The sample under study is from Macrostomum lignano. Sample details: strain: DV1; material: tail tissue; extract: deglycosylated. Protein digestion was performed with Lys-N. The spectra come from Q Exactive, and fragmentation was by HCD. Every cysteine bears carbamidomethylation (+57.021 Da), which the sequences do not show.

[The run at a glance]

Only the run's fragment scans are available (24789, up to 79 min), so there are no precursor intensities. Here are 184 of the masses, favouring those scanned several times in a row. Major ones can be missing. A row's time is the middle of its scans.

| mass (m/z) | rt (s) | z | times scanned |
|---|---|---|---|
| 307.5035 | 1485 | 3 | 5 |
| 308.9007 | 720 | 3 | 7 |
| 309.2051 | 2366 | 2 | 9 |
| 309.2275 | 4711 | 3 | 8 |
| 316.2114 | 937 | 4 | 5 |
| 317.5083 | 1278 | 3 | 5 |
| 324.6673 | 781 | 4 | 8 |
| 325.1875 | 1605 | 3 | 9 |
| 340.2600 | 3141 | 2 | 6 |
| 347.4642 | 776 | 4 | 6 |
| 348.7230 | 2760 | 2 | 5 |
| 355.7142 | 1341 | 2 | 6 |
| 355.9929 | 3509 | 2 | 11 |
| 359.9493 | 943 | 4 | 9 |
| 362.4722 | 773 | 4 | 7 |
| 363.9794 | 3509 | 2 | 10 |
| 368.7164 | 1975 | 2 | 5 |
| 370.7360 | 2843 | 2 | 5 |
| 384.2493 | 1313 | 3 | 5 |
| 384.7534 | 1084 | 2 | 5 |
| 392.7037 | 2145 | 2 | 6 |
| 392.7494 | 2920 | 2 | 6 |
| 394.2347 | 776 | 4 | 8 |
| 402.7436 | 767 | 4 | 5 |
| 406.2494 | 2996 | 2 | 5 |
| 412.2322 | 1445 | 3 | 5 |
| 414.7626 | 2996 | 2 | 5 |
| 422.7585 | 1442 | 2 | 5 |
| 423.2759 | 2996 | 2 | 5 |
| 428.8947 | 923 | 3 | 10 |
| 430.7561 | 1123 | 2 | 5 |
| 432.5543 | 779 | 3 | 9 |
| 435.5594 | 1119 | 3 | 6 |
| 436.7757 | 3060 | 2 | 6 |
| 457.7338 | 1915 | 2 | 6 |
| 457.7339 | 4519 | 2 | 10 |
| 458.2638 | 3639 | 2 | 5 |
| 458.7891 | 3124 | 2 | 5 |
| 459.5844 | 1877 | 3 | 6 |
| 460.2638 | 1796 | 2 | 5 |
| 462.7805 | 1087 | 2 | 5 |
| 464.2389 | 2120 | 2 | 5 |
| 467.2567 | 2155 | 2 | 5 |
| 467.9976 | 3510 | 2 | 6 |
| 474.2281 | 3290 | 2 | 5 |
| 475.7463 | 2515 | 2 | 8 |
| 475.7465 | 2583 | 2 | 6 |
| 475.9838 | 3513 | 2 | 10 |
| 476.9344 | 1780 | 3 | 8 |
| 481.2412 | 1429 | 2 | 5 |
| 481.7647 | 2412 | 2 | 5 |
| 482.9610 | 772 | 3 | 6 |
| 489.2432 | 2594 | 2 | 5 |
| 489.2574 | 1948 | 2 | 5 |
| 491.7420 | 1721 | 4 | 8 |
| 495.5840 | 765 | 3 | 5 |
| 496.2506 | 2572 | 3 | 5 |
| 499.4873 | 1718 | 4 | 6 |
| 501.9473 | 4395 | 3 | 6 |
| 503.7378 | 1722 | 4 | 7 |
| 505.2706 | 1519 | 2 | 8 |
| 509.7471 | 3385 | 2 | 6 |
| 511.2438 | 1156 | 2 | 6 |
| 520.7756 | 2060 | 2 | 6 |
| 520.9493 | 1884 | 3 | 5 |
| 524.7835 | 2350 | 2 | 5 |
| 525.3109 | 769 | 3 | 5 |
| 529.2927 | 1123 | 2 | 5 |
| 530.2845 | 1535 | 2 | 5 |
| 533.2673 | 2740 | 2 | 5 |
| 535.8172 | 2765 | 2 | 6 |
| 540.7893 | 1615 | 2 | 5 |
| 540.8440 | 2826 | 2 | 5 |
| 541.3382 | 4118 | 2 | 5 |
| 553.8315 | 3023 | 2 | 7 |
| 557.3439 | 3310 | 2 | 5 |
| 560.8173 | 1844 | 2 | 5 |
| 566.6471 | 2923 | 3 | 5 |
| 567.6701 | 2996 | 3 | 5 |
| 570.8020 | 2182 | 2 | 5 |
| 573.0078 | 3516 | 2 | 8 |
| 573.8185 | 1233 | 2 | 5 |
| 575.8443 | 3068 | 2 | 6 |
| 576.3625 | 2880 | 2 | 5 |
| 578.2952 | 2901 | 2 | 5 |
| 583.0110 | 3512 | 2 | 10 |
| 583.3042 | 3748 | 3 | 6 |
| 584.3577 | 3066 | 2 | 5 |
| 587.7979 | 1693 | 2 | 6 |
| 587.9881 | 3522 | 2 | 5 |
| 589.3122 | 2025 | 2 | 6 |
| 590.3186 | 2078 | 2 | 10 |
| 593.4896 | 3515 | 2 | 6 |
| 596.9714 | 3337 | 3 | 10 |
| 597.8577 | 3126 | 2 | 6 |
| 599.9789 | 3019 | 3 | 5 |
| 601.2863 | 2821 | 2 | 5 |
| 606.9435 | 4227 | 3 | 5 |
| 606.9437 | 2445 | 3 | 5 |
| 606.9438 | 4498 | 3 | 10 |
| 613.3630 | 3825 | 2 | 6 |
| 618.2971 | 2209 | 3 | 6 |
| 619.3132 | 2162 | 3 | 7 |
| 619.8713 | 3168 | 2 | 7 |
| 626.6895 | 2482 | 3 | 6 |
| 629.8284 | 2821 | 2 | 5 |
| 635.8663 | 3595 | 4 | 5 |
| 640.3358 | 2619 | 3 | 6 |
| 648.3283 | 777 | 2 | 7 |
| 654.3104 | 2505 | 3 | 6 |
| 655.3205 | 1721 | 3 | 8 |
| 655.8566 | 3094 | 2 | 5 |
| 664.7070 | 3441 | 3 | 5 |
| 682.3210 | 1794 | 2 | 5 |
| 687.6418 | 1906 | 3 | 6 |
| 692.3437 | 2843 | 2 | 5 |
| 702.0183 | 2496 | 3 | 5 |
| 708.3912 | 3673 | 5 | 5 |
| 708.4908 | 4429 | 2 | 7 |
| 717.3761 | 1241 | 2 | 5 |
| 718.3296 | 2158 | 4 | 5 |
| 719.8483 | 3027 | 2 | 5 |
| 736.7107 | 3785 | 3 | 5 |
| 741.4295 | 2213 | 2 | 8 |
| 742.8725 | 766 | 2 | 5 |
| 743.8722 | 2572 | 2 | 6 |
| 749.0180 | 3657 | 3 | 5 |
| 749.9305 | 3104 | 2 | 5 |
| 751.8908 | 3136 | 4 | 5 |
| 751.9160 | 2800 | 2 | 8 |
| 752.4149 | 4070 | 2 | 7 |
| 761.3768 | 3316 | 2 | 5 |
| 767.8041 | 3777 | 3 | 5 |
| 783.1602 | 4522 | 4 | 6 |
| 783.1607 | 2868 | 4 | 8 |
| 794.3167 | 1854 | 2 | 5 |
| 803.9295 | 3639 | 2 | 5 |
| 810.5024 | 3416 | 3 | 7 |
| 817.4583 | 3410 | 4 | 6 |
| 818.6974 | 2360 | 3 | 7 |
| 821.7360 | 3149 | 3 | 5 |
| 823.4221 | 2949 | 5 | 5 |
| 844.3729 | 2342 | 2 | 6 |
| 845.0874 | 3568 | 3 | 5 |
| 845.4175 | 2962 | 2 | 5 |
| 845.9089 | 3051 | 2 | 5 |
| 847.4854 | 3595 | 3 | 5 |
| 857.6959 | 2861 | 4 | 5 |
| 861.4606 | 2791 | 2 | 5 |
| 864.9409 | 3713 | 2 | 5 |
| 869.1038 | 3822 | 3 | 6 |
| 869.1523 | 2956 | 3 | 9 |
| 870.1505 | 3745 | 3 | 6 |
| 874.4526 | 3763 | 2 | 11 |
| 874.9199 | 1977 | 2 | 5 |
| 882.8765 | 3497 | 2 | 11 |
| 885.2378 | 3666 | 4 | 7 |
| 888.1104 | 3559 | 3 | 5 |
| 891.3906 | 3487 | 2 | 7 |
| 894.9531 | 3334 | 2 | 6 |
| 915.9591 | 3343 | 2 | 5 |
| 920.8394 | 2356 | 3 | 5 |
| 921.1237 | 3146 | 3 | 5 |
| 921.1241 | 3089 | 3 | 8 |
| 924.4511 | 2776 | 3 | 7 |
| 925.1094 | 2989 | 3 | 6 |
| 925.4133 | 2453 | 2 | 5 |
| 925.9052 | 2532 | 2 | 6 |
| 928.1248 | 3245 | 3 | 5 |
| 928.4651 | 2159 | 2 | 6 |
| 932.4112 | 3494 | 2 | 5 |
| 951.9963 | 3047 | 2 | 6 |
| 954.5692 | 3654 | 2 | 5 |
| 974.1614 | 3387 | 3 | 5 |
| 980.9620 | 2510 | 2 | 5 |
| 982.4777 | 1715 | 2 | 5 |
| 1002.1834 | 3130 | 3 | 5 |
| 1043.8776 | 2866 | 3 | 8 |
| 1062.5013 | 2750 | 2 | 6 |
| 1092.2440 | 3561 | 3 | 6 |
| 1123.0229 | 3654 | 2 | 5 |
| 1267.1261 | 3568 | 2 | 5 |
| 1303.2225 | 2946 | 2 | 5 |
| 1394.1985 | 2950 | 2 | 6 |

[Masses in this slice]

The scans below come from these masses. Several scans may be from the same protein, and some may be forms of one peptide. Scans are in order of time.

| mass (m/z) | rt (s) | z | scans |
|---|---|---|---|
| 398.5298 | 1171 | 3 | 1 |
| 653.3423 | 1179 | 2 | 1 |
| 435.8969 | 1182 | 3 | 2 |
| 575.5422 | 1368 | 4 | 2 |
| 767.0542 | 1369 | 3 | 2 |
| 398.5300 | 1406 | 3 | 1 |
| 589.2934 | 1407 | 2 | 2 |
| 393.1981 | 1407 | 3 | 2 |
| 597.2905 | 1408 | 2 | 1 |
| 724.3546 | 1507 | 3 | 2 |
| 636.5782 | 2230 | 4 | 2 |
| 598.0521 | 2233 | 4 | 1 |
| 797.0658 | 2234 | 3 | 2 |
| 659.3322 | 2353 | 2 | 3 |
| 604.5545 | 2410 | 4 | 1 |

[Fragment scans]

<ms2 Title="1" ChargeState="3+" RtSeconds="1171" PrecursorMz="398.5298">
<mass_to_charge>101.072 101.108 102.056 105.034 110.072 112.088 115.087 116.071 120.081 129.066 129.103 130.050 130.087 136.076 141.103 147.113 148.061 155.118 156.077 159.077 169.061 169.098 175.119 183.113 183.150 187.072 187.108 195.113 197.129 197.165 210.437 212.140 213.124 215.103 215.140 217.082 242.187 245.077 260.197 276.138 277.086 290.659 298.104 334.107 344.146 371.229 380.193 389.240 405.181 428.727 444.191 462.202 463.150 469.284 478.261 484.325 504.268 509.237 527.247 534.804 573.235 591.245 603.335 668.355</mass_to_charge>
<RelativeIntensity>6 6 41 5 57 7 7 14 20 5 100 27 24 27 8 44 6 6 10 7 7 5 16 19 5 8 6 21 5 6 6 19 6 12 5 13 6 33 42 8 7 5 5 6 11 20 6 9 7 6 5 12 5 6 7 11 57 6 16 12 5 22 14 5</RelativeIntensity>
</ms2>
Best match: KM(ox)EGEVDELK [secure, 99%]
Fragment assignments: y1 at 147.113; y2 at 260.197; y3 at 389.240; y4 at 504.268; y5 at 603.335; b2 at 276.138; b3 at 405.181; b4 at 462.202; b5 at 591.245; y1-H2O at 129.103; y1-NH3 at 130.087; y2-H2O at 242.187; y3-H2O at 371.229; b2-CH4SO at 212.140; b4-H2O at 444.191; b5-CH4SO at 527.247; b5-H2O at 573.235; a1 at 101.108; int. M(ox)EG at 334.107; int. EVD at 344.146; int. M(ox)EGE at 463.150; Imm-E at 102.056

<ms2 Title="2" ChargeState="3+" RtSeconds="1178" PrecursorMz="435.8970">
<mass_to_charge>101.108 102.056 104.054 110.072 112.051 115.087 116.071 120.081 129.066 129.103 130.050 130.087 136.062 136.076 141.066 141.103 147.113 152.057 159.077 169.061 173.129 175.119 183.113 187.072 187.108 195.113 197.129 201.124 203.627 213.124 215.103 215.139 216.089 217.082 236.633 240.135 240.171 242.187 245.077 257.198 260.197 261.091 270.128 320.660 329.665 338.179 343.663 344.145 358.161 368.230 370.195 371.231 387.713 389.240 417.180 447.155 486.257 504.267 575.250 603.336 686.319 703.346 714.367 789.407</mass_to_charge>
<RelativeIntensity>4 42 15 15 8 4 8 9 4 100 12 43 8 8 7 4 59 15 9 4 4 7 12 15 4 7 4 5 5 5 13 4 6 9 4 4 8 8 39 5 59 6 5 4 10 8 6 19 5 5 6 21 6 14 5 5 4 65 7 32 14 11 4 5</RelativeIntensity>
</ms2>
Against scan 1, this peptide measures about 112.10 Da heavier. Shared peaks include that scan's y1, y2, y3, y4 and y5. Moved by the same mass: that scan's b5 to 703.346 (b6 here).
Best match: KKMEGEVDELK [secure, 99%]
Fragment assignments: y1 at 147.113; y2 at 260.197; y3 at 389.240; y4 at 504.267; y5 at 603.336; y7 at 789.407; b2 at 257.198; b2++ at 129.103; b6 at 703.346; y1-NH3 at 130.087; y2-H2O at 242.187; y3-H2O at 371.231; y4-H2O at 486.257; y6-H2O at 714.367; b2-NH3 at 240.171; b6-NH3 at 686.319; b6-NH3++ at 343.663; a1 at 101.108; int. EG-CO at 159.077; int. EG-H2O at 169.061; int. EG at 187.072; int. VD-CO at 187.108; int. VD at 215.103; int. DE-CO at 217.082; int. DE at 245.077; int. ME at 261.091; int. EVD at 344.145; int. DEL at 358.161; int. MEGE at 447.155; Imm-E at 102.056; Imm-M at 104.054

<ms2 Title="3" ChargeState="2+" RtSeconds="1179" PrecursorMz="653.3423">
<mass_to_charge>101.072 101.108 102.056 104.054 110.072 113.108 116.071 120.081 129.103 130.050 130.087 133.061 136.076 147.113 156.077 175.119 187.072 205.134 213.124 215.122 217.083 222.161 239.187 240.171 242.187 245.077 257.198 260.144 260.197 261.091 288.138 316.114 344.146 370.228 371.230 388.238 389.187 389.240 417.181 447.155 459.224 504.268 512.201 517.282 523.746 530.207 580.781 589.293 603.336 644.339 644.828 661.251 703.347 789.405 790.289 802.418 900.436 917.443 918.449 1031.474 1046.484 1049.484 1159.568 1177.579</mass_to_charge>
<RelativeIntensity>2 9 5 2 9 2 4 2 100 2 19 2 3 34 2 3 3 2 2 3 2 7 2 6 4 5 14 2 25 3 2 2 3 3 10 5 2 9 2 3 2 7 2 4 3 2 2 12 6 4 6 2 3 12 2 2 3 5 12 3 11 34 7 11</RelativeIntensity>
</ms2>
Same neutral mass as scan 2, at another charge and at about the same time. Shared peaks include scan 2's b2, b6, y1, y2, y3, y4, y5 and y7.
Best match: KKMEGEVDELK [secure, 99%]
Fragment assignments: y1 at 147.113; y2 at 260.197; y3 at 389.240; y4 at 504.268; y5 at 603.336; y7 at 789.405; y8 at 918.449; y9 at 1049.484; y10 at 1177.579; y10++ at 589.293; b2 at 257.198; b3 at 388.238; b4 at 517.282; b6 at 703.347; b7 at 802.418; b8 at 917.443; b8++ at 459.224; b9 at 1046.484; b9++ at 523.746; b10 at 1159.568; y1-H2O at 129.103; y1-NH3 at 130.087; y2-H2O at 242.187; y3-H2O at 371.230; y8-H2O at 900.436; y9-H2O at 1031.474; y10-NH3++ at 580.781; b2-H2O at 239.187; b2-NH3 at 240.171; b3-H2O at 370.228; a1 at 101.108; precursor-H2O++ at 644.339; precursor-NH3++ at 644.828; int. EG at 187.072; int. DE-CO at 217.083; int. DE at 245.077; int. KM at 260.144; int. ME at 261.091; int. EGE at 316.114; int. EVD at 344.146; int. KME at 389.187; int. MEGE at 447.155; Imm-E at 102.056; Imm-M at 104.054

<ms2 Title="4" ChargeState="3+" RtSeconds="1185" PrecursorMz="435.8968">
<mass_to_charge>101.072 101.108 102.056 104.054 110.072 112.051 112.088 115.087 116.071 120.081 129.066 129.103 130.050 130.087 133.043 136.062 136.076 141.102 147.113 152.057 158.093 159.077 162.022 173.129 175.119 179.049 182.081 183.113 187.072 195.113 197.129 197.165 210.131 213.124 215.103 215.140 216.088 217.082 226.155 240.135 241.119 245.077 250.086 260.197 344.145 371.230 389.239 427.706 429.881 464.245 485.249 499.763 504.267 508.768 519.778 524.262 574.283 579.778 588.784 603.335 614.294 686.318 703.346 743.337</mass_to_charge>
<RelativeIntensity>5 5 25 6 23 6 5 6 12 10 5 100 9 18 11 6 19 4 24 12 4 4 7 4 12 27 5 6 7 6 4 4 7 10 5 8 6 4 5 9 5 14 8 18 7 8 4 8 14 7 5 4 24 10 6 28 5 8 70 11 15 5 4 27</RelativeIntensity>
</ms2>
The same precursor as scan 2 and at about the same time. The peaks in common include scan 2's b2++, b6, y1, y2, y3, y4 and y5.
Best match: KKMEGEVDELK [secure, 99%]
Fragment assignments: y1 at 147.113; y2 at 260.197; y3 at 389.239; y4 at 504.267; y5 at 603.335; b2++ at 129.103; b6 at 703.346; y1-NH3 at 130.087; y3-H2O at 371.230; b6-NH3 at 686.318; a1 at 101.108; int. EVD at 344.145; Imm-E at 102.056; Imm-M at 104.054

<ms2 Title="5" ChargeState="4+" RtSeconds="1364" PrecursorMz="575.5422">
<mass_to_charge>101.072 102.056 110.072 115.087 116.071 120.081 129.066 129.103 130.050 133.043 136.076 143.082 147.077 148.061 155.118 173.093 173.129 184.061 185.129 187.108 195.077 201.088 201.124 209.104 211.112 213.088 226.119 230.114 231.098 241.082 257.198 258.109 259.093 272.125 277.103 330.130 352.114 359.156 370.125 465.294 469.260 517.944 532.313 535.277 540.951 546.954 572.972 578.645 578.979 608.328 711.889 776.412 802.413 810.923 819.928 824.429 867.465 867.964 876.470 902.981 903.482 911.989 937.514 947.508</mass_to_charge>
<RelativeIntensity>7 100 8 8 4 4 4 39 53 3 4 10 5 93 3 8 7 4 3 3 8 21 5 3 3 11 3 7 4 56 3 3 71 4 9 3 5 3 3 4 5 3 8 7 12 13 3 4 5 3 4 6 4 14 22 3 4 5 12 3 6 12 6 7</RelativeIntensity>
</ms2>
Best match: KKAHEETIKQTQESLAAEEE [secure, 99%]
Fragment assignments: y1 at 148.061; y2 at 277.103; b2 at 257.198; b2++ at 129.103; b4 at 465.294; b7 at 824.429; b8 at 937.514; b8++ at 469.260; b12++ at 711.889; b13++ at 776.412; b13+++ at 517.944; b14++ at 819.928; b14+++ at 546.954; b15++ at 876.470; b16++ at 911.989; b16+++ at 608.328; b17++ at 947.508; y1-H2O at 130.050; y2-H2O at 259.093; b14-H2O++ at 810.923; b15-H2O++ at 867.465; b15-NH3++ at 867.964; b16-H2O++ at 902.981; b16-NH3++ at 903.482; int. AA-CO at 115.087; int. AA at 143.082; int. AE-CO at 173.093; int. SL-CO at 173.129; int. LA at 185.129; int. AE at 201.088; int. SL at 201.124; int. AH at 209.104; int. ET-H2O at 213.088; int. QT at 230.114; int. ET at 231.098; int. QE at 258.109; int. AAE at 272.125; int. AEE at 330.130; int. TQE at 359.156; Imm-Q at 101.072; Imm-E at 102.056; Imm-H at 110.072

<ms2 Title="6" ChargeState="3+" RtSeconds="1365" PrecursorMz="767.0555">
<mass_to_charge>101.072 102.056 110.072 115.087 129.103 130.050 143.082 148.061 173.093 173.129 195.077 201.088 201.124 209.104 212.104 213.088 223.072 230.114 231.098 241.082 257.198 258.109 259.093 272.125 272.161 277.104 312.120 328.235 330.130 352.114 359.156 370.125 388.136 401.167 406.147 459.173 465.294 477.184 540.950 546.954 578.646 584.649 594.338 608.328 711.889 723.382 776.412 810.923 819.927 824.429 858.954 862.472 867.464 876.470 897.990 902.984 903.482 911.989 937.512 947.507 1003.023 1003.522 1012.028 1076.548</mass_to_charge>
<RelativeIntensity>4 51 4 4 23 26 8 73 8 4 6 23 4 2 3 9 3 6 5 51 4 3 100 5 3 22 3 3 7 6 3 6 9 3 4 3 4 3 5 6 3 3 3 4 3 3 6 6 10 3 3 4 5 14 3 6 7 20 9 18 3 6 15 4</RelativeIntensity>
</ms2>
Same neutral mass as scan 5, in a different charge state and at about the same time. Shared peaks include scan 5's b12++, b13++, b14++, b15++, b16++, b17++, y1 and y2.
Best match: KKAHEETIKQTQESLAAEEE [secure, 99%]
Fragment assignments: y1 at 148.061; y2 at 277.104; y3 at 406.147; y4 at 477.184; b2 at 257.198; b2++ at 129.103; b3 at 328.235; b4 at 465.294; b5 at 594.338; b6 at 723.382; b7 at 824.429; b8 at 937.512; b12++ at 711.889; b13++ at 776.412; b14++ at 819.927; b15++ at 876.470; b16++ at 911.989; b17++ at 947.507; b18++ at 1012.028; b19++ at 1076.548; y1-H2O at 130.050; y2-H2O at 259.093; y3-H2O at 388.136; y4-H2O at 459.173; b14-H2O++ at 810.923; b15-H2O++ at 867.464; b16-H2O++ at 902.984; b16-NH3++ at 903.482; b18-H2O++ at 1003.023; b18-NH3++ at 1003.522; int. AA-CO at 115.087; int. AA at 143.082; int. AE-CO at 173.093; int. SL-CO at 173.129; int. AE at 201.088; int. SL at 201.124; int. AH at 209.104; int. QT-H2O at 212.104; int. ET-H2O at 213.088; int. QT at 230.114; int. ET at 231.098; int. QE at 258.109; int. AAE at 272.125; int. SLA at 272.161; int. AEE-H2O at 312.120; int. AEE at 330.130; int. TQE at 359.156; int. AAEE at 401.167; Imm-Q at 101.072; Imm-E at 102.056; Imm-H at 110.072

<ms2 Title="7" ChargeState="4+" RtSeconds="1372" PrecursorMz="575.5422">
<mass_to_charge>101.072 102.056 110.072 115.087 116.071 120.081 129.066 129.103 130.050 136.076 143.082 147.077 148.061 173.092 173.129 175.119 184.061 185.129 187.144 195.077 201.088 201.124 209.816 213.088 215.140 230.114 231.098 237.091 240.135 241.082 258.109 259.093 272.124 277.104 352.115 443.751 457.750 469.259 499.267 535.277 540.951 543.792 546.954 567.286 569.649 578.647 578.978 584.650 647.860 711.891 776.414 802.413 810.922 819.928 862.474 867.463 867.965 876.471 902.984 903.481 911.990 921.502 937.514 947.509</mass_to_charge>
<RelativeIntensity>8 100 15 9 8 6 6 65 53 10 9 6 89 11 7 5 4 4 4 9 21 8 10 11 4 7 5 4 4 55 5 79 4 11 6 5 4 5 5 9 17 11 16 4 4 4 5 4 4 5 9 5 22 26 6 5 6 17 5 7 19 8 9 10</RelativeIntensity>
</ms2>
The same precursor as scan 5 and at about the same time. Recurring here: that scan's b13++, b14++, b14+++, b15++, b16++, b17++, y1 and y2.
Best match: KKAHEETIKQTQESLAAEEE [secure, 99%]
Fragment assignments: y1 at 148.061; y2 at 277.104; b2++ at 129.103; b8 at 937.514; b8++ at 469.259; b11++ at 647.860; b12++ at 711.891; b13++ at 776.414; b14++ at 819.928; b14+++ at 546.954; b15++ at 876.471; b15+++ at 584.650; b16++ at 911.990; b17++ at 947.509; y1-H2O at 130.050; y2-H2O at 259.093; b14-H2O++ at 810.922; b15-H2O++ at 867.463; b15-NH3++ at 867.965; b16-H2O++ at 902.984; b16-NH3++ at 903.481; int. AA-CO at 115.087; int. AA at 143.082; int. AE-CO at 173.092; int. SL-CO at 173.129; int. LA at 185.129; int. TI-CO at 187.144; int. AE at 201.088; int. SL at 201.124; int. ET-H2O at 213.088; int. TI at 215.140; int. QT at 230.114; int. ET at 231.098; int. QE at 258.109; int. AAE at 272.124; Imm-Q at 101.072; Imm-E at 102.056; Imm-H at 110.072

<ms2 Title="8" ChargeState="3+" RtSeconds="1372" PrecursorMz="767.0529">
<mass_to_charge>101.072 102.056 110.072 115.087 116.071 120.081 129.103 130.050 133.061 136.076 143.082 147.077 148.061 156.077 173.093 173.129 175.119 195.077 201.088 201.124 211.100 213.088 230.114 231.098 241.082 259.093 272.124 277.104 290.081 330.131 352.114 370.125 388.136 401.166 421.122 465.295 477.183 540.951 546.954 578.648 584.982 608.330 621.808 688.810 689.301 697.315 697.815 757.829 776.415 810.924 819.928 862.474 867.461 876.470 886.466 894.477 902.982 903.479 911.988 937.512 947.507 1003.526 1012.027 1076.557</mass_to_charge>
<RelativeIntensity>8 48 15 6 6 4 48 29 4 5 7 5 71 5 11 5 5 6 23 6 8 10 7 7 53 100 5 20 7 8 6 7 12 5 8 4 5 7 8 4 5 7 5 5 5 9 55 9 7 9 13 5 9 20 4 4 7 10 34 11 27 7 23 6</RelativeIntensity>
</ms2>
Same neutral mass as scan 5, in a different charge state and at about the same time. Shared peaks include that scan's b8, b13++, b14++, b15++, b16++, b17++, y1 and y2.
Best match: KKAHEETIKQTQESLAAEEE [secure, 99%]
Fragment assignments: y1 at 148.061; y2 at 277.104; y4 at 477.183; b2++ at 129.103; b4 at 465.295; b8 at 937.512; b13++ at 776.415; b14++ at 819.928; b15++ at 876.470; b16++ at 911.988; b17++ at 947.507; b18++ at 1012.027; b19++ at 1076.557; y1-H2O at 130.050; y2-H2O at 259.093; y3-H2O at 388.136; b14-H2O++ at 810.924; b15-H2O++ at 867.461; b16-H2O++ at 902.982; b16-NH3++ at 903.479; int. AA-CO at 115.087; int. AA at 143.082; int. AE-CO at 173.093; int. SL-CO at 173.129; int. AE at 201.088; int. SL at 201.124; int. ET-H2O at 213.088; int. QT at 230.114; int. ET at 231.098; int. AAE at 272.124; int. AEE at 330.131; int. AAEE at 401.166; Imm-Q at 101.072; Imm-E at 102.056; Imm-H at 110.072

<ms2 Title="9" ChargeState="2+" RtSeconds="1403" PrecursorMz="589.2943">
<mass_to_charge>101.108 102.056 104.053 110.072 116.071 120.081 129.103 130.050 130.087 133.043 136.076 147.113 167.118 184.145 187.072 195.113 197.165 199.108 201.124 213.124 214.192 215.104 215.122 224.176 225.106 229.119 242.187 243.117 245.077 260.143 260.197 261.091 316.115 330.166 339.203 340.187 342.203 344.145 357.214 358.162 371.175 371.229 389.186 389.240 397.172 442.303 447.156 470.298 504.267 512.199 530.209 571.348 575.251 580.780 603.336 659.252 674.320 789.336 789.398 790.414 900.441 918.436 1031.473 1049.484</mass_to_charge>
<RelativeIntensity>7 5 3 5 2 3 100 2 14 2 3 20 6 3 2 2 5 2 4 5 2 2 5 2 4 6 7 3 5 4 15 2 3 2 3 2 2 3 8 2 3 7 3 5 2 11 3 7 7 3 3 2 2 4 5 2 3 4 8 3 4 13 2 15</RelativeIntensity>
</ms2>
Against scan 1, this peptide measures about 15.99 Da lighter. The peaks in common include that scan's y1, y2, y3, y4 and y5. Moved by the same mass: that scan's b2 to 260.143, b3 to 389.186, b5 to 575.251.
Best match: KMEGEVDELK [secure, 99%]
Fragment assignments: y1 at 147.113; y2 at 260.197; y3 at 389.240; y4 at 504.267; y5 at 603.336; y7 at 789.398; y8 at 918.436; y9 at 1049.484; b2 at 260.143; b3 at 389.186; b5 at 575.251; b6 at 674.320; b9 at 1031.473; y1-H2O at 129.103; y1-NH3 at 130.087; y2-H2O at 242.187; y3-H2O at 371.229; b2-NH3 at 243.117; b3-H2O at 371.175; a1 at 101.108; precursor-NH3++ at 580.780; int. EGE at 316.115; int. EVD at 344.145; int. DEL at 358.162; int. MEGE at 447.156; Imm-E at 102.056; Imm-M at 104.053

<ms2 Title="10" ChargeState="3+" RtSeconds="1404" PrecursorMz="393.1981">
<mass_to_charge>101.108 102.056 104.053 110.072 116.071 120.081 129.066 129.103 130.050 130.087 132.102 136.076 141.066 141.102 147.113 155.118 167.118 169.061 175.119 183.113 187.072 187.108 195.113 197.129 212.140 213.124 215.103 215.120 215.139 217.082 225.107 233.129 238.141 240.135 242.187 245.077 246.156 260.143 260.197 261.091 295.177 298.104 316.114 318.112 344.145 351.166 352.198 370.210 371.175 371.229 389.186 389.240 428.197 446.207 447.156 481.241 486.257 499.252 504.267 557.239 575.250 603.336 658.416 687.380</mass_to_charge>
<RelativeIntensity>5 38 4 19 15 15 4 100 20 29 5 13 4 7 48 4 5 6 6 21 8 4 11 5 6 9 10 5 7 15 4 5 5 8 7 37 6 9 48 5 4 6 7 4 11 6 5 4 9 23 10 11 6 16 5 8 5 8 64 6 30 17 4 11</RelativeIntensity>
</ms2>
Same neutral mass as scan 9, in a different charge state and at about the same time. Shared peaks include that scan's b2, b3, b5, y1, y2, y3, y4 and y5.
Best match: KMEGEVDELK [secure, 99%]
Fragment assignments: y1 at 147.113; y2 at 260.197; y3 at 389.240; y4 at 504.267; y5 at 603.336; b2 at 260.143; b3 at 389.186; b4 at 446.207; b5 at 575.250; y1-H2O at 129.103; y1-NH3 at 130.087; y2-H2O at 242.187; y3-H2O at 371.229; y4-H2O at 486.257; b3-H2O at 371.175; b4-H2O at 428.197; b5-H2O at 557.239; a1 at 101.108; int. EGE-H2O at 298.104; int. EGE at 316.114; int. MEG at 318.112; int. EVD at 344.145; int. MEGE at 447.156; Imm-E at 102.056; Imm-M at 104.053

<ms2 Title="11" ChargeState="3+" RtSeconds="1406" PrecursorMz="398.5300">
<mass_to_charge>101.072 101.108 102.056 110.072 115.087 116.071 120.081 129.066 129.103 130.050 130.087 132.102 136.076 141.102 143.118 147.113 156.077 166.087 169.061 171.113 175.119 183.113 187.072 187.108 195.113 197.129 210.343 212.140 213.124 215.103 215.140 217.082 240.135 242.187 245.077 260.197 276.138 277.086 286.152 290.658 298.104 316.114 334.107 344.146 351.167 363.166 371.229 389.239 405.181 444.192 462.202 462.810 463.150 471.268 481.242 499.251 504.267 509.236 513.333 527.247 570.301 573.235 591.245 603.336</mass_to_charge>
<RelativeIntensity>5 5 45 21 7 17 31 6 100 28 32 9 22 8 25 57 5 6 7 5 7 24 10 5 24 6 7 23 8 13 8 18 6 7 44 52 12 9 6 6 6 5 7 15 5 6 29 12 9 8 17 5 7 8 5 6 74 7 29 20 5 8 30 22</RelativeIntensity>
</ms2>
Same precursor as scan 1, but 4 min later. Shared peaks include that scan's b3, b4, b5, y1, y2, y3, y4 and y5.
Best match: KM(ox)EGEVDELK [secure, 99%]
Fragment assignments: y1 at 147.113; y2 at 260.197; y3 at 389.239; y4 at 504.267; y5 at 603.336; b2 at 276.138; b3 at 405.181; b4 at 462.202; b5 at 591.245; y1-H2O at 129.103; y1-NH3 at 130.087; y2-H2O at 242.187; y3-H2O at 371.229; b2-CH4SO at 212.140; b4-H2O at 444.192; b5-CH4SO at 527.247; b5-H2O at 573.235; a1 at 101.108; int. EGE-H2O at 298.104; int. EGE at 316.114; int. M(ox)EG at 334.107; int. EVD at 344.146; int. M(ox)EGE at 463.150; Imm-E at 102.056

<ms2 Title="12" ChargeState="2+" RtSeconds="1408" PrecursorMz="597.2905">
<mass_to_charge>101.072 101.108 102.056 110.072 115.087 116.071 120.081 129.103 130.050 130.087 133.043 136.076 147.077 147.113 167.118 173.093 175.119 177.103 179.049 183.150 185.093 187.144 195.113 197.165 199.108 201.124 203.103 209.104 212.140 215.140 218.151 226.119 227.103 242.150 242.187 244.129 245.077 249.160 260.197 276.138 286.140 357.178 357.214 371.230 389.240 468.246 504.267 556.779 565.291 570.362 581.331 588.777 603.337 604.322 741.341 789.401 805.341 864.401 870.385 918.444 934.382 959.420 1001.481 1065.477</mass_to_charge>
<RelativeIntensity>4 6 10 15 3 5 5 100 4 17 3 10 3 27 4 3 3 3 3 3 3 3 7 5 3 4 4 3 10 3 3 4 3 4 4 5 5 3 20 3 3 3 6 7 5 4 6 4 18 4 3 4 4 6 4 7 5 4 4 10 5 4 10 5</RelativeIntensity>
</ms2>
The same neutral mass as scan 1, in a different charge state, but 4 min later. The peaks in common include that scan's b2, y1, y2, y3, y4 and y5.
Best match: KM(ox)EGEVDELK [secure, 99%]
Fragment assignments: y1 at 147.113; y2 at 260.197; y3 at 389.240; y4 at 504.267; y5 at 603.337; y7 at 789.401; y8 at 918.444; y9 at 1065.477; b2 at 276.138; b7 at 805.341; b8 at 934.382; y1-H2O at 129.103; y1-NH3 at 130.087; y2-H2O at 242.187; y3-H2O at 371.230; y9-CH4SO at 1001.481; b2-CH4SO at 212.140; b7-CH4SO at 741.341; b8-CH4SO at 870.385; a1 at 101.108; precursor-CH4SO++ at 565.291; precursor-NH3++ at 588.777; int. GEV at 286.140; Imm-E at 102.056

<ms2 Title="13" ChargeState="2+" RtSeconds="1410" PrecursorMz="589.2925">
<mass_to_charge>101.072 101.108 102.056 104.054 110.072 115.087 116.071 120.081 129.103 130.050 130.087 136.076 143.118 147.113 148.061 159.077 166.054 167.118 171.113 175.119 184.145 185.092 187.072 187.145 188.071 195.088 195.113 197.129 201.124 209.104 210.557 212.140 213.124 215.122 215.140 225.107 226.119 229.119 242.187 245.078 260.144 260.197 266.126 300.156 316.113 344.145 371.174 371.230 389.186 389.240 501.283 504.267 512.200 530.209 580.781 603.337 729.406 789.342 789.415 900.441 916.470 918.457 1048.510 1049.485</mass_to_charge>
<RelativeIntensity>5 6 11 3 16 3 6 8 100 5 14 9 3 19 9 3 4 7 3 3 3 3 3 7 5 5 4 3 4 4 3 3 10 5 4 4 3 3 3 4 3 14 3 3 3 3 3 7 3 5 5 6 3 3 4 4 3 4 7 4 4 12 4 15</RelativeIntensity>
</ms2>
The same neutral mass as scan 10, at another charge and at about the same time. Shared peaks include that scan's b2, b3, y1, y2, y3, y4 and y5.
Best match: KMEGEVDELK [secure, 99%]
Fragment assignments: y1 at 147.113; y2 at 260.197; y3 at 389.240; y4 at 504.267; y5 at 603.337; y9 at 1049.485; b2 at 260.144; b3 at 389.186; b7 at 789.342; y1-H2O at 129.103; y1-NH3 at 130.087; y2-H2O at 242.187; y3-H2O at 371.230; y8-H2O at 900.441; b3-H2O at 371.174; a1 at 101.108; precursor-NH3++ at 580.781; int. EGE at 316.113; int. EVD at 344.145; Imm-E at 102.056; Imm-M at 104.054

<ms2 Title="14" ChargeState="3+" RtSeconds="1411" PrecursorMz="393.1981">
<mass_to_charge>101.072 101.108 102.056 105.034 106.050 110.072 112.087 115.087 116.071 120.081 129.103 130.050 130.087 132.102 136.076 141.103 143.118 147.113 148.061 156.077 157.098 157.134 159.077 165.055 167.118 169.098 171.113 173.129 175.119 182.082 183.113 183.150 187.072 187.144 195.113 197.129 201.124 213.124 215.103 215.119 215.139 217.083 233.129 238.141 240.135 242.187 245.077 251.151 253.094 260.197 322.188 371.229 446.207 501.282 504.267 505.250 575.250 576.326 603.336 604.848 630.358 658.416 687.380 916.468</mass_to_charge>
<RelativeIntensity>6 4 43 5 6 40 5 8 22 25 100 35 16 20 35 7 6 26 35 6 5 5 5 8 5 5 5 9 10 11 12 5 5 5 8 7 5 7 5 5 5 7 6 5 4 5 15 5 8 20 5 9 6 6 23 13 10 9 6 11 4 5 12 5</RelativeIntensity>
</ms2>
The same precursor as scan 10 and at about the same time. Recurring here: scan 10's b4, b5, y1, y2, y4 and y5.
Best match: KMEGEVDELK [secure, 99%]
Fragment assignments: y1 at 147.113; y2 at 260.197; y4 at 504.267; y5 at 603.336; b4 at 446.207; b5 at 575.250; y1-H2O at 129.103; y1-NH3 at 130.087; y2-H2O at 242.187; y3-H2O at 371.229; a1 at 101.108; Imm-E at 102.056

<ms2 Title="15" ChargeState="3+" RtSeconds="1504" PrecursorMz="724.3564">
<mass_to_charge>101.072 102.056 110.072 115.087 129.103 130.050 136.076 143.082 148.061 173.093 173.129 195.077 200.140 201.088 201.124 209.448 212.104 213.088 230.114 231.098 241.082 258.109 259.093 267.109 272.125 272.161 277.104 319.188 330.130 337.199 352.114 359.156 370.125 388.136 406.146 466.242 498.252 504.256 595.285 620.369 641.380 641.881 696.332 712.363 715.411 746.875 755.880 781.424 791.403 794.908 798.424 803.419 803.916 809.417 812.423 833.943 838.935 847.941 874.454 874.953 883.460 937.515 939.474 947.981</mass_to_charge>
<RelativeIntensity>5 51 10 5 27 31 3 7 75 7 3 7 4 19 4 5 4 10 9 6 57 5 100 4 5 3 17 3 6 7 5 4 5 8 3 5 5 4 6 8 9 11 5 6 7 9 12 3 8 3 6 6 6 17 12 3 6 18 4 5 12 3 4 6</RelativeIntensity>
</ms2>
Against scan 8, the neutral mass is about 128.09 Da lighter. Recurring here: scan 8's y1 and y2. Shifted by that mass, divided by the ion's charge: scan 8's b4 to 337.199 (b3 here), b8 to 809.417 (b7 here), b13++ to 712.363 (b12++ here), b14++ to 755.880 (b13++ here), b15++ to 812.423 (b14++ here).
Best match: KAHEETIKQTQESLAAEEE [secure, 99%]
Fragment assignments: y1 at 148.061; y2 at 277.104; y3 at 406.146; b2 at 200.140; b3 at 337.199; b4 at 466.242; b5 at 595.285; b6 at 696.332; b7 at 809.417; b8 at 937.515; b12++ at 712.363; b13++ at 755.880; b14++ at 812.423; b15++ at 847.941; b16++ at 883.460; b17++ at 947.981; y1-H2O at 130.050; y2-H2O at 259.093; y3-H2O at 388.136; b3-H2O at 319.188; b7-H2O at 791.403; b13-H2O++ at 746.875; b14-H2O++ at 803.419; b14-NH3++ at 803.916; b15-H2O++ at 838.935; b16-H2O++ at 874.454; b16-NH3++ at 874.953; b17-NH3++ at 939.474; a7 at 781.424; int. AA-CO at 115.087; int. AA at 143.082; int. AE-CO at 173.093; int. SL-CO at 173.129; int. AE at 201.088; int. SL at 201.124; int. QT-H2O at 212.104; int. ET-H2O at 213.088; int. QT at 230.114; int. ET at 231.098; int. QE at 258.109; int. HE at 267.109; int. AAE at 272.125; int. SLA at 272.161; int. AEE at 330.130; int. TQE at 359.156; Imm-Q at 101.072; Imm-E at 102.056; Imm-H at 110.072

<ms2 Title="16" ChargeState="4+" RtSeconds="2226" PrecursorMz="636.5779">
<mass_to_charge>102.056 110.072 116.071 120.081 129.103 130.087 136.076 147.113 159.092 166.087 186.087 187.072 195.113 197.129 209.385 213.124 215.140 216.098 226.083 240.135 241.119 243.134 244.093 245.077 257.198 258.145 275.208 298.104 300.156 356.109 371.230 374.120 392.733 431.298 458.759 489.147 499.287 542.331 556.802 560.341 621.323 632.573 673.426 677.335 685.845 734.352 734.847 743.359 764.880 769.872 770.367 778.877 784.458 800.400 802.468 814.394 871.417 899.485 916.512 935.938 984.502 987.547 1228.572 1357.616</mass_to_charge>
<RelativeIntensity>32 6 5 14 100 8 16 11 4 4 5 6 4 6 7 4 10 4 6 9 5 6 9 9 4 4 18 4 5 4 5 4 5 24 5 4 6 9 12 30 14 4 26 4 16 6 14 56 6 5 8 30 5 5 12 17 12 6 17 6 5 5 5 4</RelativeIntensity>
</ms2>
Best match: KELEDRLLDEEDAANELEGVKK [secure, 99%]
Fragment assignments: y1 at 147.113; y2 at 275.208; y4 at 431.298; y5 at 560.341; y6 at 673.426; y7 at 802.468; y8 at 916.512; y8++ at 458.759; y9 at 987.547; b2 at 258.145; b3 at 371.230; b8++ at 499.287; b9++ at 556.802; b10++ at 621.323; b11++ at 685.845; b12++ at 743.359; b13++ at 778.877; b14++ at 814.394; b15++ at 871.417; b16++ at 935.938; y1-H2O at 129.103; y1-NH3 at 130.087; y2-H2O at 257.198; y5-H2O at 542.331; y7-H2O at 784.458; y7-H2O++ at 392.733; y8-NH3 at 899.485; b2-H2O at 240.135; b2-NH3 at 241.119; b11-NH3++ at 677.335; b12-H2O++ at 734.352; b12-NH3++ at 734.847; b13-H2O++ at 769.872; b13-NH3++ at 770.367; int. AN at 186.087; int. DA at 187.072; int. EL-CO at 215.140; int. NE-CO at 216.098; int. NE-H2O at 226.083; int. EL at 243.134; int. NE at 244.093; int. ED at 245.077; int. LEG at 300.156; int. DEE-H2O at 356.109; int. DEE at 374.120; int. DEED at 489.147; Imm-E at 102.056

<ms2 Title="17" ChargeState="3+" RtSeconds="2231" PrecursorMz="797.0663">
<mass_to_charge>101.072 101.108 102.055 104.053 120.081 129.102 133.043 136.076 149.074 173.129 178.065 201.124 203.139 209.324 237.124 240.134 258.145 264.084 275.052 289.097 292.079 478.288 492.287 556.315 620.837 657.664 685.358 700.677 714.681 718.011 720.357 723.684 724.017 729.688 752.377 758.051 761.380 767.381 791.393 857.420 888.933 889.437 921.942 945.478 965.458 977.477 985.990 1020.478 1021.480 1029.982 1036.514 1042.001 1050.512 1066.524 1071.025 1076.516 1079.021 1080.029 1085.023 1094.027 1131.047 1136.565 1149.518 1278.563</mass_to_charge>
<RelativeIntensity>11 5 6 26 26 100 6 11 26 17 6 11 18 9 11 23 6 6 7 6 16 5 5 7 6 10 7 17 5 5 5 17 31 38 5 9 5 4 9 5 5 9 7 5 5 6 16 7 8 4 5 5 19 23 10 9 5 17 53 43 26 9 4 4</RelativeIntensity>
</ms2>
Best match: KENQIRTLQEEMARQDESIA [secure, 99%]
Fragment assignments: y2 at 203.139; y8 at 889.437; y9 at 1020.478; y10 at 1149.518; y11 at 1278.563; y15++ at 888.933; y16++ at 945.478; y18++ at 1066.524; y19++ at 1131.047; b2 at 258.145; b8++ at 492.287; b9++ at 556.315; b10++ at 620.837; b11++ at 685.358; b16++ at 985.990; b17++ at 1050.512; b18++ at 1094.027; b2-H2O at 240.134; b16-NH3++ at 977.477; b17-NH3++ at 1042.001; b18-H2O++ at 1085.023; a1 at 101.108; precursor-NH3+++ at 791.393; Imm-Q at 101.072; Imm-E at 102.055; Imm-M at 104.053; y9 13C at 1021.480

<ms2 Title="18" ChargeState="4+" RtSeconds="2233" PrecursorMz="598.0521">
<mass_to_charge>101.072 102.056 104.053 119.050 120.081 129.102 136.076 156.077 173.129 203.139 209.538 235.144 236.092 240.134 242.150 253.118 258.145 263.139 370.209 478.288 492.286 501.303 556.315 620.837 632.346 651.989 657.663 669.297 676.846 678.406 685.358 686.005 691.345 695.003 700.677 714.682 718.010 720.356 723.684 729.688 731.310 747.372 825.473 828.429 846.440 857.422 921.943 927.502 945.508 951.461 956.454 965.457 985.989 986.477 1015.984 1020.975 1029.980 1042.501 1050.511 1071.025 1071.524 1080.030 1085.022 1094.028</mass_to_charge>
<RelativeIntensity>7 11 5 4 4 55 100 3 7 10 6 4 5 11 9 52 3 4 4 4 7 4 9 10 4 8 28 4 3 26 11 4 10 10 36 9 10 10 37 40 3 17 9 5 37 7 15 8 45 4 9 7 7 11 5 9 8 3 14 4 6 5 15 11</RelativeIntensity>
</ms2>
Same neutral mass as scan 17, at another charge and at about the same time. Recurring here: that scan's b8++, b9++, b10++, b11++, b16++, b17++, b18++ and y2.
Best match: KENQIRTLQEEMARQDESIA [probable, 90%]
Fragment assignments: y2 at 203.139; b2 at 258.145; b8++ at 492.286; b9++ at 556.315; b10++ at 620.837; b11++ at 685.358; b16++ at 985.989; b16+++ at 657.663; b17++ at 1050.511; b17+++ at 700.677; b18++ at 1094.028; b18+++ at 729.688; b2-H2O at 240.134; b11-NH3++ at 676.846; b18-H2O++ at 1085.022; Imm-Q at 101.072; Imm-E at 102.056; Imm-M at 104.053

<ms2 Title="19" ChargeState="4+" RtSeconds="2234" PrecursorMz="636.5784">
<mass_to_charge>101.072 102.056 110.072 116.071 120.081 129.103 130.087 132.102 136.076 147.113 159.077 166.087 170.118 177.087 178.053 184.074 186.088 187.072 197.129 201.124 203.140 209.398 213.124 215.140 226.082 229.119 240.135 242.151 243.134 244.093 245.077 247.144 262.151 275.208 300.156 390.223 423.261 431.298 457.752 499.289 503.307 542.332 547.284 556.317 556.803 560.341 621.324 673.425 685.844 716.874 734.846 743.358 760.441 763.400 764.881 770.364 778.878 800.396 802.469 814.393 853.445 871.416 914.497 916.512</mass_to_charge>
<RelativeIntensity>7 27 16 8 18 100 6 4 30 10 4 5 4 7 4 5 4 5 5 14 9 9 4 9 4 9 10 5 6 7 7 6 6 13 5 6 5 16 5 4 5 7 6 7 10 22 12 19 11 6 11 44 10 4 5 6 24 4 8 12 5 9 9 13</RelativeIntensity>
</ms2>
The same precursor as scan 16 and at about the same time. The peaks in common include that scan's b15++, y1, y2, y4, y5, y6, y7 and y8.
Best match: KELEDRLLDEEDAANELEGVKK [secure, 99%]
Fragment assignments: y1 at 147.113; y2 at 275.208; y4 at 431.298; y5 at 560.341; y6 at 673.425; y7 at 802.469; y8 at 916.512; b8++ at 499.289; b9++ at 556.803; b10++ at 621.324; b11++ at 685.844; b12++ at 743.358; b13++ at 778.878; b14++ at 814.393; b15++ at 871.416; y1-H2O at 129.103; y1-NH3 at 130.087; y5-H2O at 542.332; b2-H2O at 240.135; b12-NH3++ at 734.846; b13-NH3++ at 770.364; int. LEG at 300.156; Imm-E at 102.056

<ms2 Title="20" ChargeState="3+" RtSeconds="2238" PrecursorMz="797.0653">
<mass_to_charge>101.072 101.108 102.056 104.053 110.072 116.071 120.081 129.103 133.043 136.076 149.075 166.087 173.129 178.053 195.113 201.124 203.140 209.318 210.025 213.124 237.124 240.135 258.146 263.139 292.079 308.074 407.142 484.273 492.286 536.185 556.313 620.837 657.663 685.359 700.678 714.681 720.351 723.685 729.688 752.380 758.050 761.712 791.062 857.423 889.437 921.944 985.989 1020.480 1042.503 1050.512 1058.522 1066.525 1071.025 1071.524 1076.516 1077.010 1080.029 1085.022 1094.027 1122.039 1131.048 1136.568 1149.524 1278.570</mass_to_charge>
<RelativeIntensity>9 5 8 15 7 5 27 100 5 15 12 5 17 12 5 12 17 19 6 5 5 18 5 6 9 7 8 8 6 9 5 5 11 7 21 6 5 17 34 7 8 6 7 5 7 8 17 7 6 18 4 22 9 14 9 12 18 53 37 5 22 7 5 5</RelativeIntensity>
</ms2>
Same precursor as scan 17 and at about the same time. Shared peaks include scan 17's b18++, y2, y8, y9, y10, y11, y18++ and y19++.
Best match: KENQIRTLQEEMARQDESIA [secure, 99%]
Fragment assignments: y2 at 203.140; y8 at 889.437; y9 at 1020.480; y10 at 1149.524; y11 at 1278.570; y18++ at 1066.525; y19++ at 1131.048; b2 at 258.146; b8++ at 492.286; b9++ at 556.313; b10++ at 620.837; b11++ at 685.359; b16++ at 985.989; b17++ at 1050.512; b18++ at 1094.027; y19-H2O++ at 1122.039; b2-H2O at 240.135; b18-H2O++ at 1085.022; a1 at 101.108; precursor-H2O+++ at 791.062; Imm-Q at 101.072; Imm-E at 102.056; Imm-M at 104.053

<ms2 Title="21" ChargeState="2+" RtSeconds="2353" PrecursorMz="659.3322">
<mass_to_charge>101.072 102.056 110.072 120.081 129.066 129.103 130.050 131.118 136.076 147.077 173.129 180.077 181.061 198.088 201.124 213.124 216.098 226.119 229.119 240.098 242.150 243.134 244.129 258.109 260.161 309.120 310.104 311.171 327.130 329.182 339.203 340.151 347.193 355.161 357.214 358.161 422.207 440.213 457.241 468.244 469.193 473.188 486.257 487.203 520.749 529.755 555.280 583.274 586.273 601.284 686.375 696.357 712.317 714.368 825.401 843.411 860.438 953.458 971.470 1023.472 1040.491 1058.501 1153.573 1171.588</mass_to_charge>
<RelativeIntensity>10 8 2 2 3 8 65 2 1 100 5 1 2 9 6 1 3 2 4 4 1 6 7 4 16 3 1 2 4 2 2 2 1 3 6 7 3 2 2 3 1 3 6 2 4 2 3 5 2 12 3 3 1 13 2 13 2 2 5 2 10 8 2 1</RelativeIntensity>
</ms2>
Best match: KDIEDLEQSLQ [secure, 99%]
Fragment assignments: y1 at 147.077; y2 at 260.161; y3 at 347.193; b2 at 244.129; b3 at 357.214; b4 at 486.257; b5 at 601.284; b6 at 714.368; b7 at 843.411; b7++ at 422.207; b8 at 971.470; b9 at 1058.501; b9++ at 529.755; b10 at 1171.588; y1-H2O at 129.066; y1-NH3 at 130.050; y2-H2O at 242.150; y2-NH3 at 243.134; y3-H2O at 329.182; y4-H2O at 457.241; b2-H2O at 226.119; b3-H2O at 339.203; b4-H2O at 468.244; b5-H2O at 583.274; b6-H2O at 696.357; b7-H2O at 825.401; b8-H2O at 953.458; b9-H2O at 1040.491; b9-H2O++ at 520.749; b10-H2O at 1153.573; a6 at 686.375; int. SL-CO at 173.129; int. QS-H2O at 198.088; int. SL at 201.124; int. QS at 216.098; int. DI at 229.119; int. EQ-H2O at 240.098; int. EQ at 258.109; int. DIE-H2O at 340.151; int. DIE at 358.161; int. DIED at 473.188; int. EDLE at 487.203; Imm-Q at 101.072; Imm-E at 102.056

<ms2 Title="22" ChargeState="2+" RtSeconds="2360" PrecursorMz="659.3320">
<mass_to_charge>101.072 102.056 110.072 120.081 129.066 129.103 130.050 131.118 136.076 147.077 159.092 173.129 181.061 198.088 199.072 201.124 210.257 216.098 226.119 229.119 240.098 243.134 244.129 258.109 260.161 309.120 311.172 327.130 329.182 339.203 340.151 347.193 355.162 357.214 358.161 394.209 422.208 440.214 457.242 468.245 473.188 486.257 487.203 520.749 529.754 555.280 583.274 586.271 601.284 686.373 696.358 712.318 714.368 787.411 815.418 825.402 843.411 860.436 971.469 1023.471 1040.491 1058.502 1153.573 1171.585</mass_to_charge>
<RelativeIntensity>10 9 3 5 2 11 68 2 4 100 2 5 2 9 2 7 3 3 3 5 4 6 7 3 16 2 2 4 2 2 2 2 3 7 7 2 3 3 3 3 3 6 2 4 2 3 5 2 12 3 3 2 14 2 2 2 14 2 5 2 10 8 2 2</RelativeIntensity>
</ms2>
Same precursor as scan 21 and at about the same time. The peaks in common include scan 21's b7++, b8, b9, b9++, b10, y1, y2 and y3.
Best match: KDIEDLEQSLQ [secure, 99%]
Fragment assignments: y1 at 147.077; y2 at 260.161; y3 at 347.193; b2 at 244.129; b3 at 357.214; b4 at 486.257; b5 at 601.284; b6 at 714.368; b7 at 843.411; b7++ at 422.208; b8 at 971.469; b9 at 1058.502; b9++ at 529.754; b10 at 1171.585; y1-H2O at 129.066; y1-NH3 at 130.050; y2-NH3 at 243.134; y3-H2O at 329.182; y4-H2O at 457.242; b2-H2O at 226.119; b3-H2O at 339.203; b4-H2O at 468.245; b5-H2O at 583.274; b6-H2O at 696.358; b7-H2O at 825.402; b9-H2O at 1040.491; b9-H2O++ at 520.749; b10-H2O at 1153.573; a6 at 686.373; a7 at 815.418; int. SL-CO at 173.129; int. QS-H2O at 198.088; int. SL at 201.124; int. QS at 216.098; int. DI at 229.119; int. EQ-H2O at 240.098; int. EQ at 258.109; int. DIE-H2O at 340.151; int. DIE at 358.161; int. DIED at 473.188; int. EDLE at 487.203; Imm-Q at 101.072; Imm-E at 102.056

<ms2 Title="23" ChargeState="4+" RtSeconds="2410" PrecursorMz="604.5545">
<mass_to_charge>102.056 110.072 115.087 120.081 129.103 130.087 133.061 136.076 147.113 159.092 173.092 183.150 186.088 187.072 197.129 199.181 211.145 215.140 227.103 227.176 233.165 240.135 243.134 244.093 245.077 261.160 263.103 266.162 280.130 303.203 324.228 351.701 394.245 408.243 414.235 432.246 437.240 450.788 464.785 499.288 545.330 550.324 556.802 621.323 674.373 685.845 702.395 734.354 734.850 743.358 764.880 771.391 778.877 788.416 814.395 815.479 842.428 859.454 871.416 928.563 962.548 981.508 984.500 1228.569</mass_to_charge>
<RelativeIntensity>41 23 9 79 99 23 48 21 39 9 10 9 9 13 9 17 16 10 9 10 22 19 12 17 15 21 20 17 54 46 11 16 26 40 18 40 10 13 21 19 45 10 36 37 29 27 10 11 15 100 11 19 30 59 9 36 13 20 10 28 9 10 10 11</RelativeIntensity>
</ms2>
Against scan 16, this peptide measures about 128.09 Da lighter. Recurring here: that scan's b9++, b10++, b11++, b12++, b13++, b14++, b15++ and y1. Shifted by that mass: scan 16's y4 to 303.203 (y3 here), y5 to 432.246 (y4 here), y6 to 545.330 (y5 here), y7 to 674.373 (y6 here), y8 to 788.416 (y7 here).
Best match: KELEDRLLDEEDAANELEGVK [secure, 99%]
Fragment assignments: y1 at 147.113; y3 at 303.203; y4 at 432.246; y5 at 545.330; y6 at 674.373; y7 at 788.416; y8 at 859.454; b8++ at 499.288; b9++ at 556.802; b10++ at 621.323; b11++ at 685.845; b12++ at 743.358; b13++ at 778.877; b14++ at 814.395; b15++ at 871.416; y1-H2O at 129.103; y1-NH3 at 130.087; y4-H2O at 414.235; y8-NH3 at 842.428; b2-H2O at 240.135; b12-H2O++ at 734.354; b12-NH3++ at 734.850; int. AN at 186.088; int. DA at 187.072; int. LL-CO at 199.181; int. EL-CO at 215.140; int. LL at 227.176; int. EL at 243.134; int. NE at 244.093; int. ED at 245.077; Imm-E at 102.056

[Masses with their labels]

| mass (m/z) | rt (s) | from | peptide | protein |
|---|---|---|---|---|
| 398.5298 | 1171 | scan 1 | KM(ox)EGEVDELK | Paramyosin (A0A1I8JI03) |
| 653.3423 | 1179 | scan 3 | KKMEGEVDELK | Paramyosin (A0A1I8JI03) |
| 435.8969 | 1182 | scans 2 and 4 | KKMEGEVDELK | Paramyosin (A0A1I8JI03) |
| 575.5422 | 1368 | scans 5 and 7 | KKAHEETIKQTQESLAAEEE | Paramyosin (A0A1I8JI03) |
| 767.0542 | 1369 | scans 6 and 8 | KKAHEETIKQTQESLAAEEE | Paramyosin (A0A1I8JI03) |
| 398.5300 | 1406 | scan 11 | KM(ox)EGEVDELK | Paramyosin (A0A1I8JI03) |
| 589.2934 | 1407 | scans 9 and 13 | KMEGEVDELK | Paramyosin (A0A1I8JI03) |
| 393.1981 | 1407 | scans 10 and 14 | KMEGEVDELK | Paramyosin (A0A1I8JI03) |
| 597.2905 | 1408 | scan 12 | KM(ox)EGEVDELK | Paramyosin (A0A1I8JI03) |
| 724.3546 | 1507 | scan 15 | KAHEETIKQTQESLAAEEE | Paramyosin (A0A1I8JI03) |
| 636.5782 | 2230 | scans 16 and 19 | KELEDRLLDEEDAANELEGVKK | Paramyosin (A0A1I8JI03) |
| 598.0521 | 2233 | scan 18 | KENQIRTLQEEMARQDESIA | Paramyosin (A0A1I8JI03) |
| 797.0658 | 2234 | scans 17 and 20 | KENQIRTLQEEMARQDESIA | Paramyosin (A0A1I8JI03) |
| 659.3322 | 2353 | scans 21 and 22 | KDIEDLEQSLQ | Paramyosin (A0A1I8JI03) |
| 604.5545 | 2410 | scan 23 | KELEDRLLDEEDAANELEGVK | Paramyosin (A0A1I8JI03) |

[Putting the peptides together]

- Scans 1, 2, 3, 4, 5, 6, 7, 8, 9, 10, 11, 12, 13, 14, 15, 16, 17, 18, 19, 20, 21, 22 and 23: 8 peptides of Paramyosin (A0A1I8JI03). These scans cover residues 946-988, 997-1016 and 1022-1041 of its 1988 residues.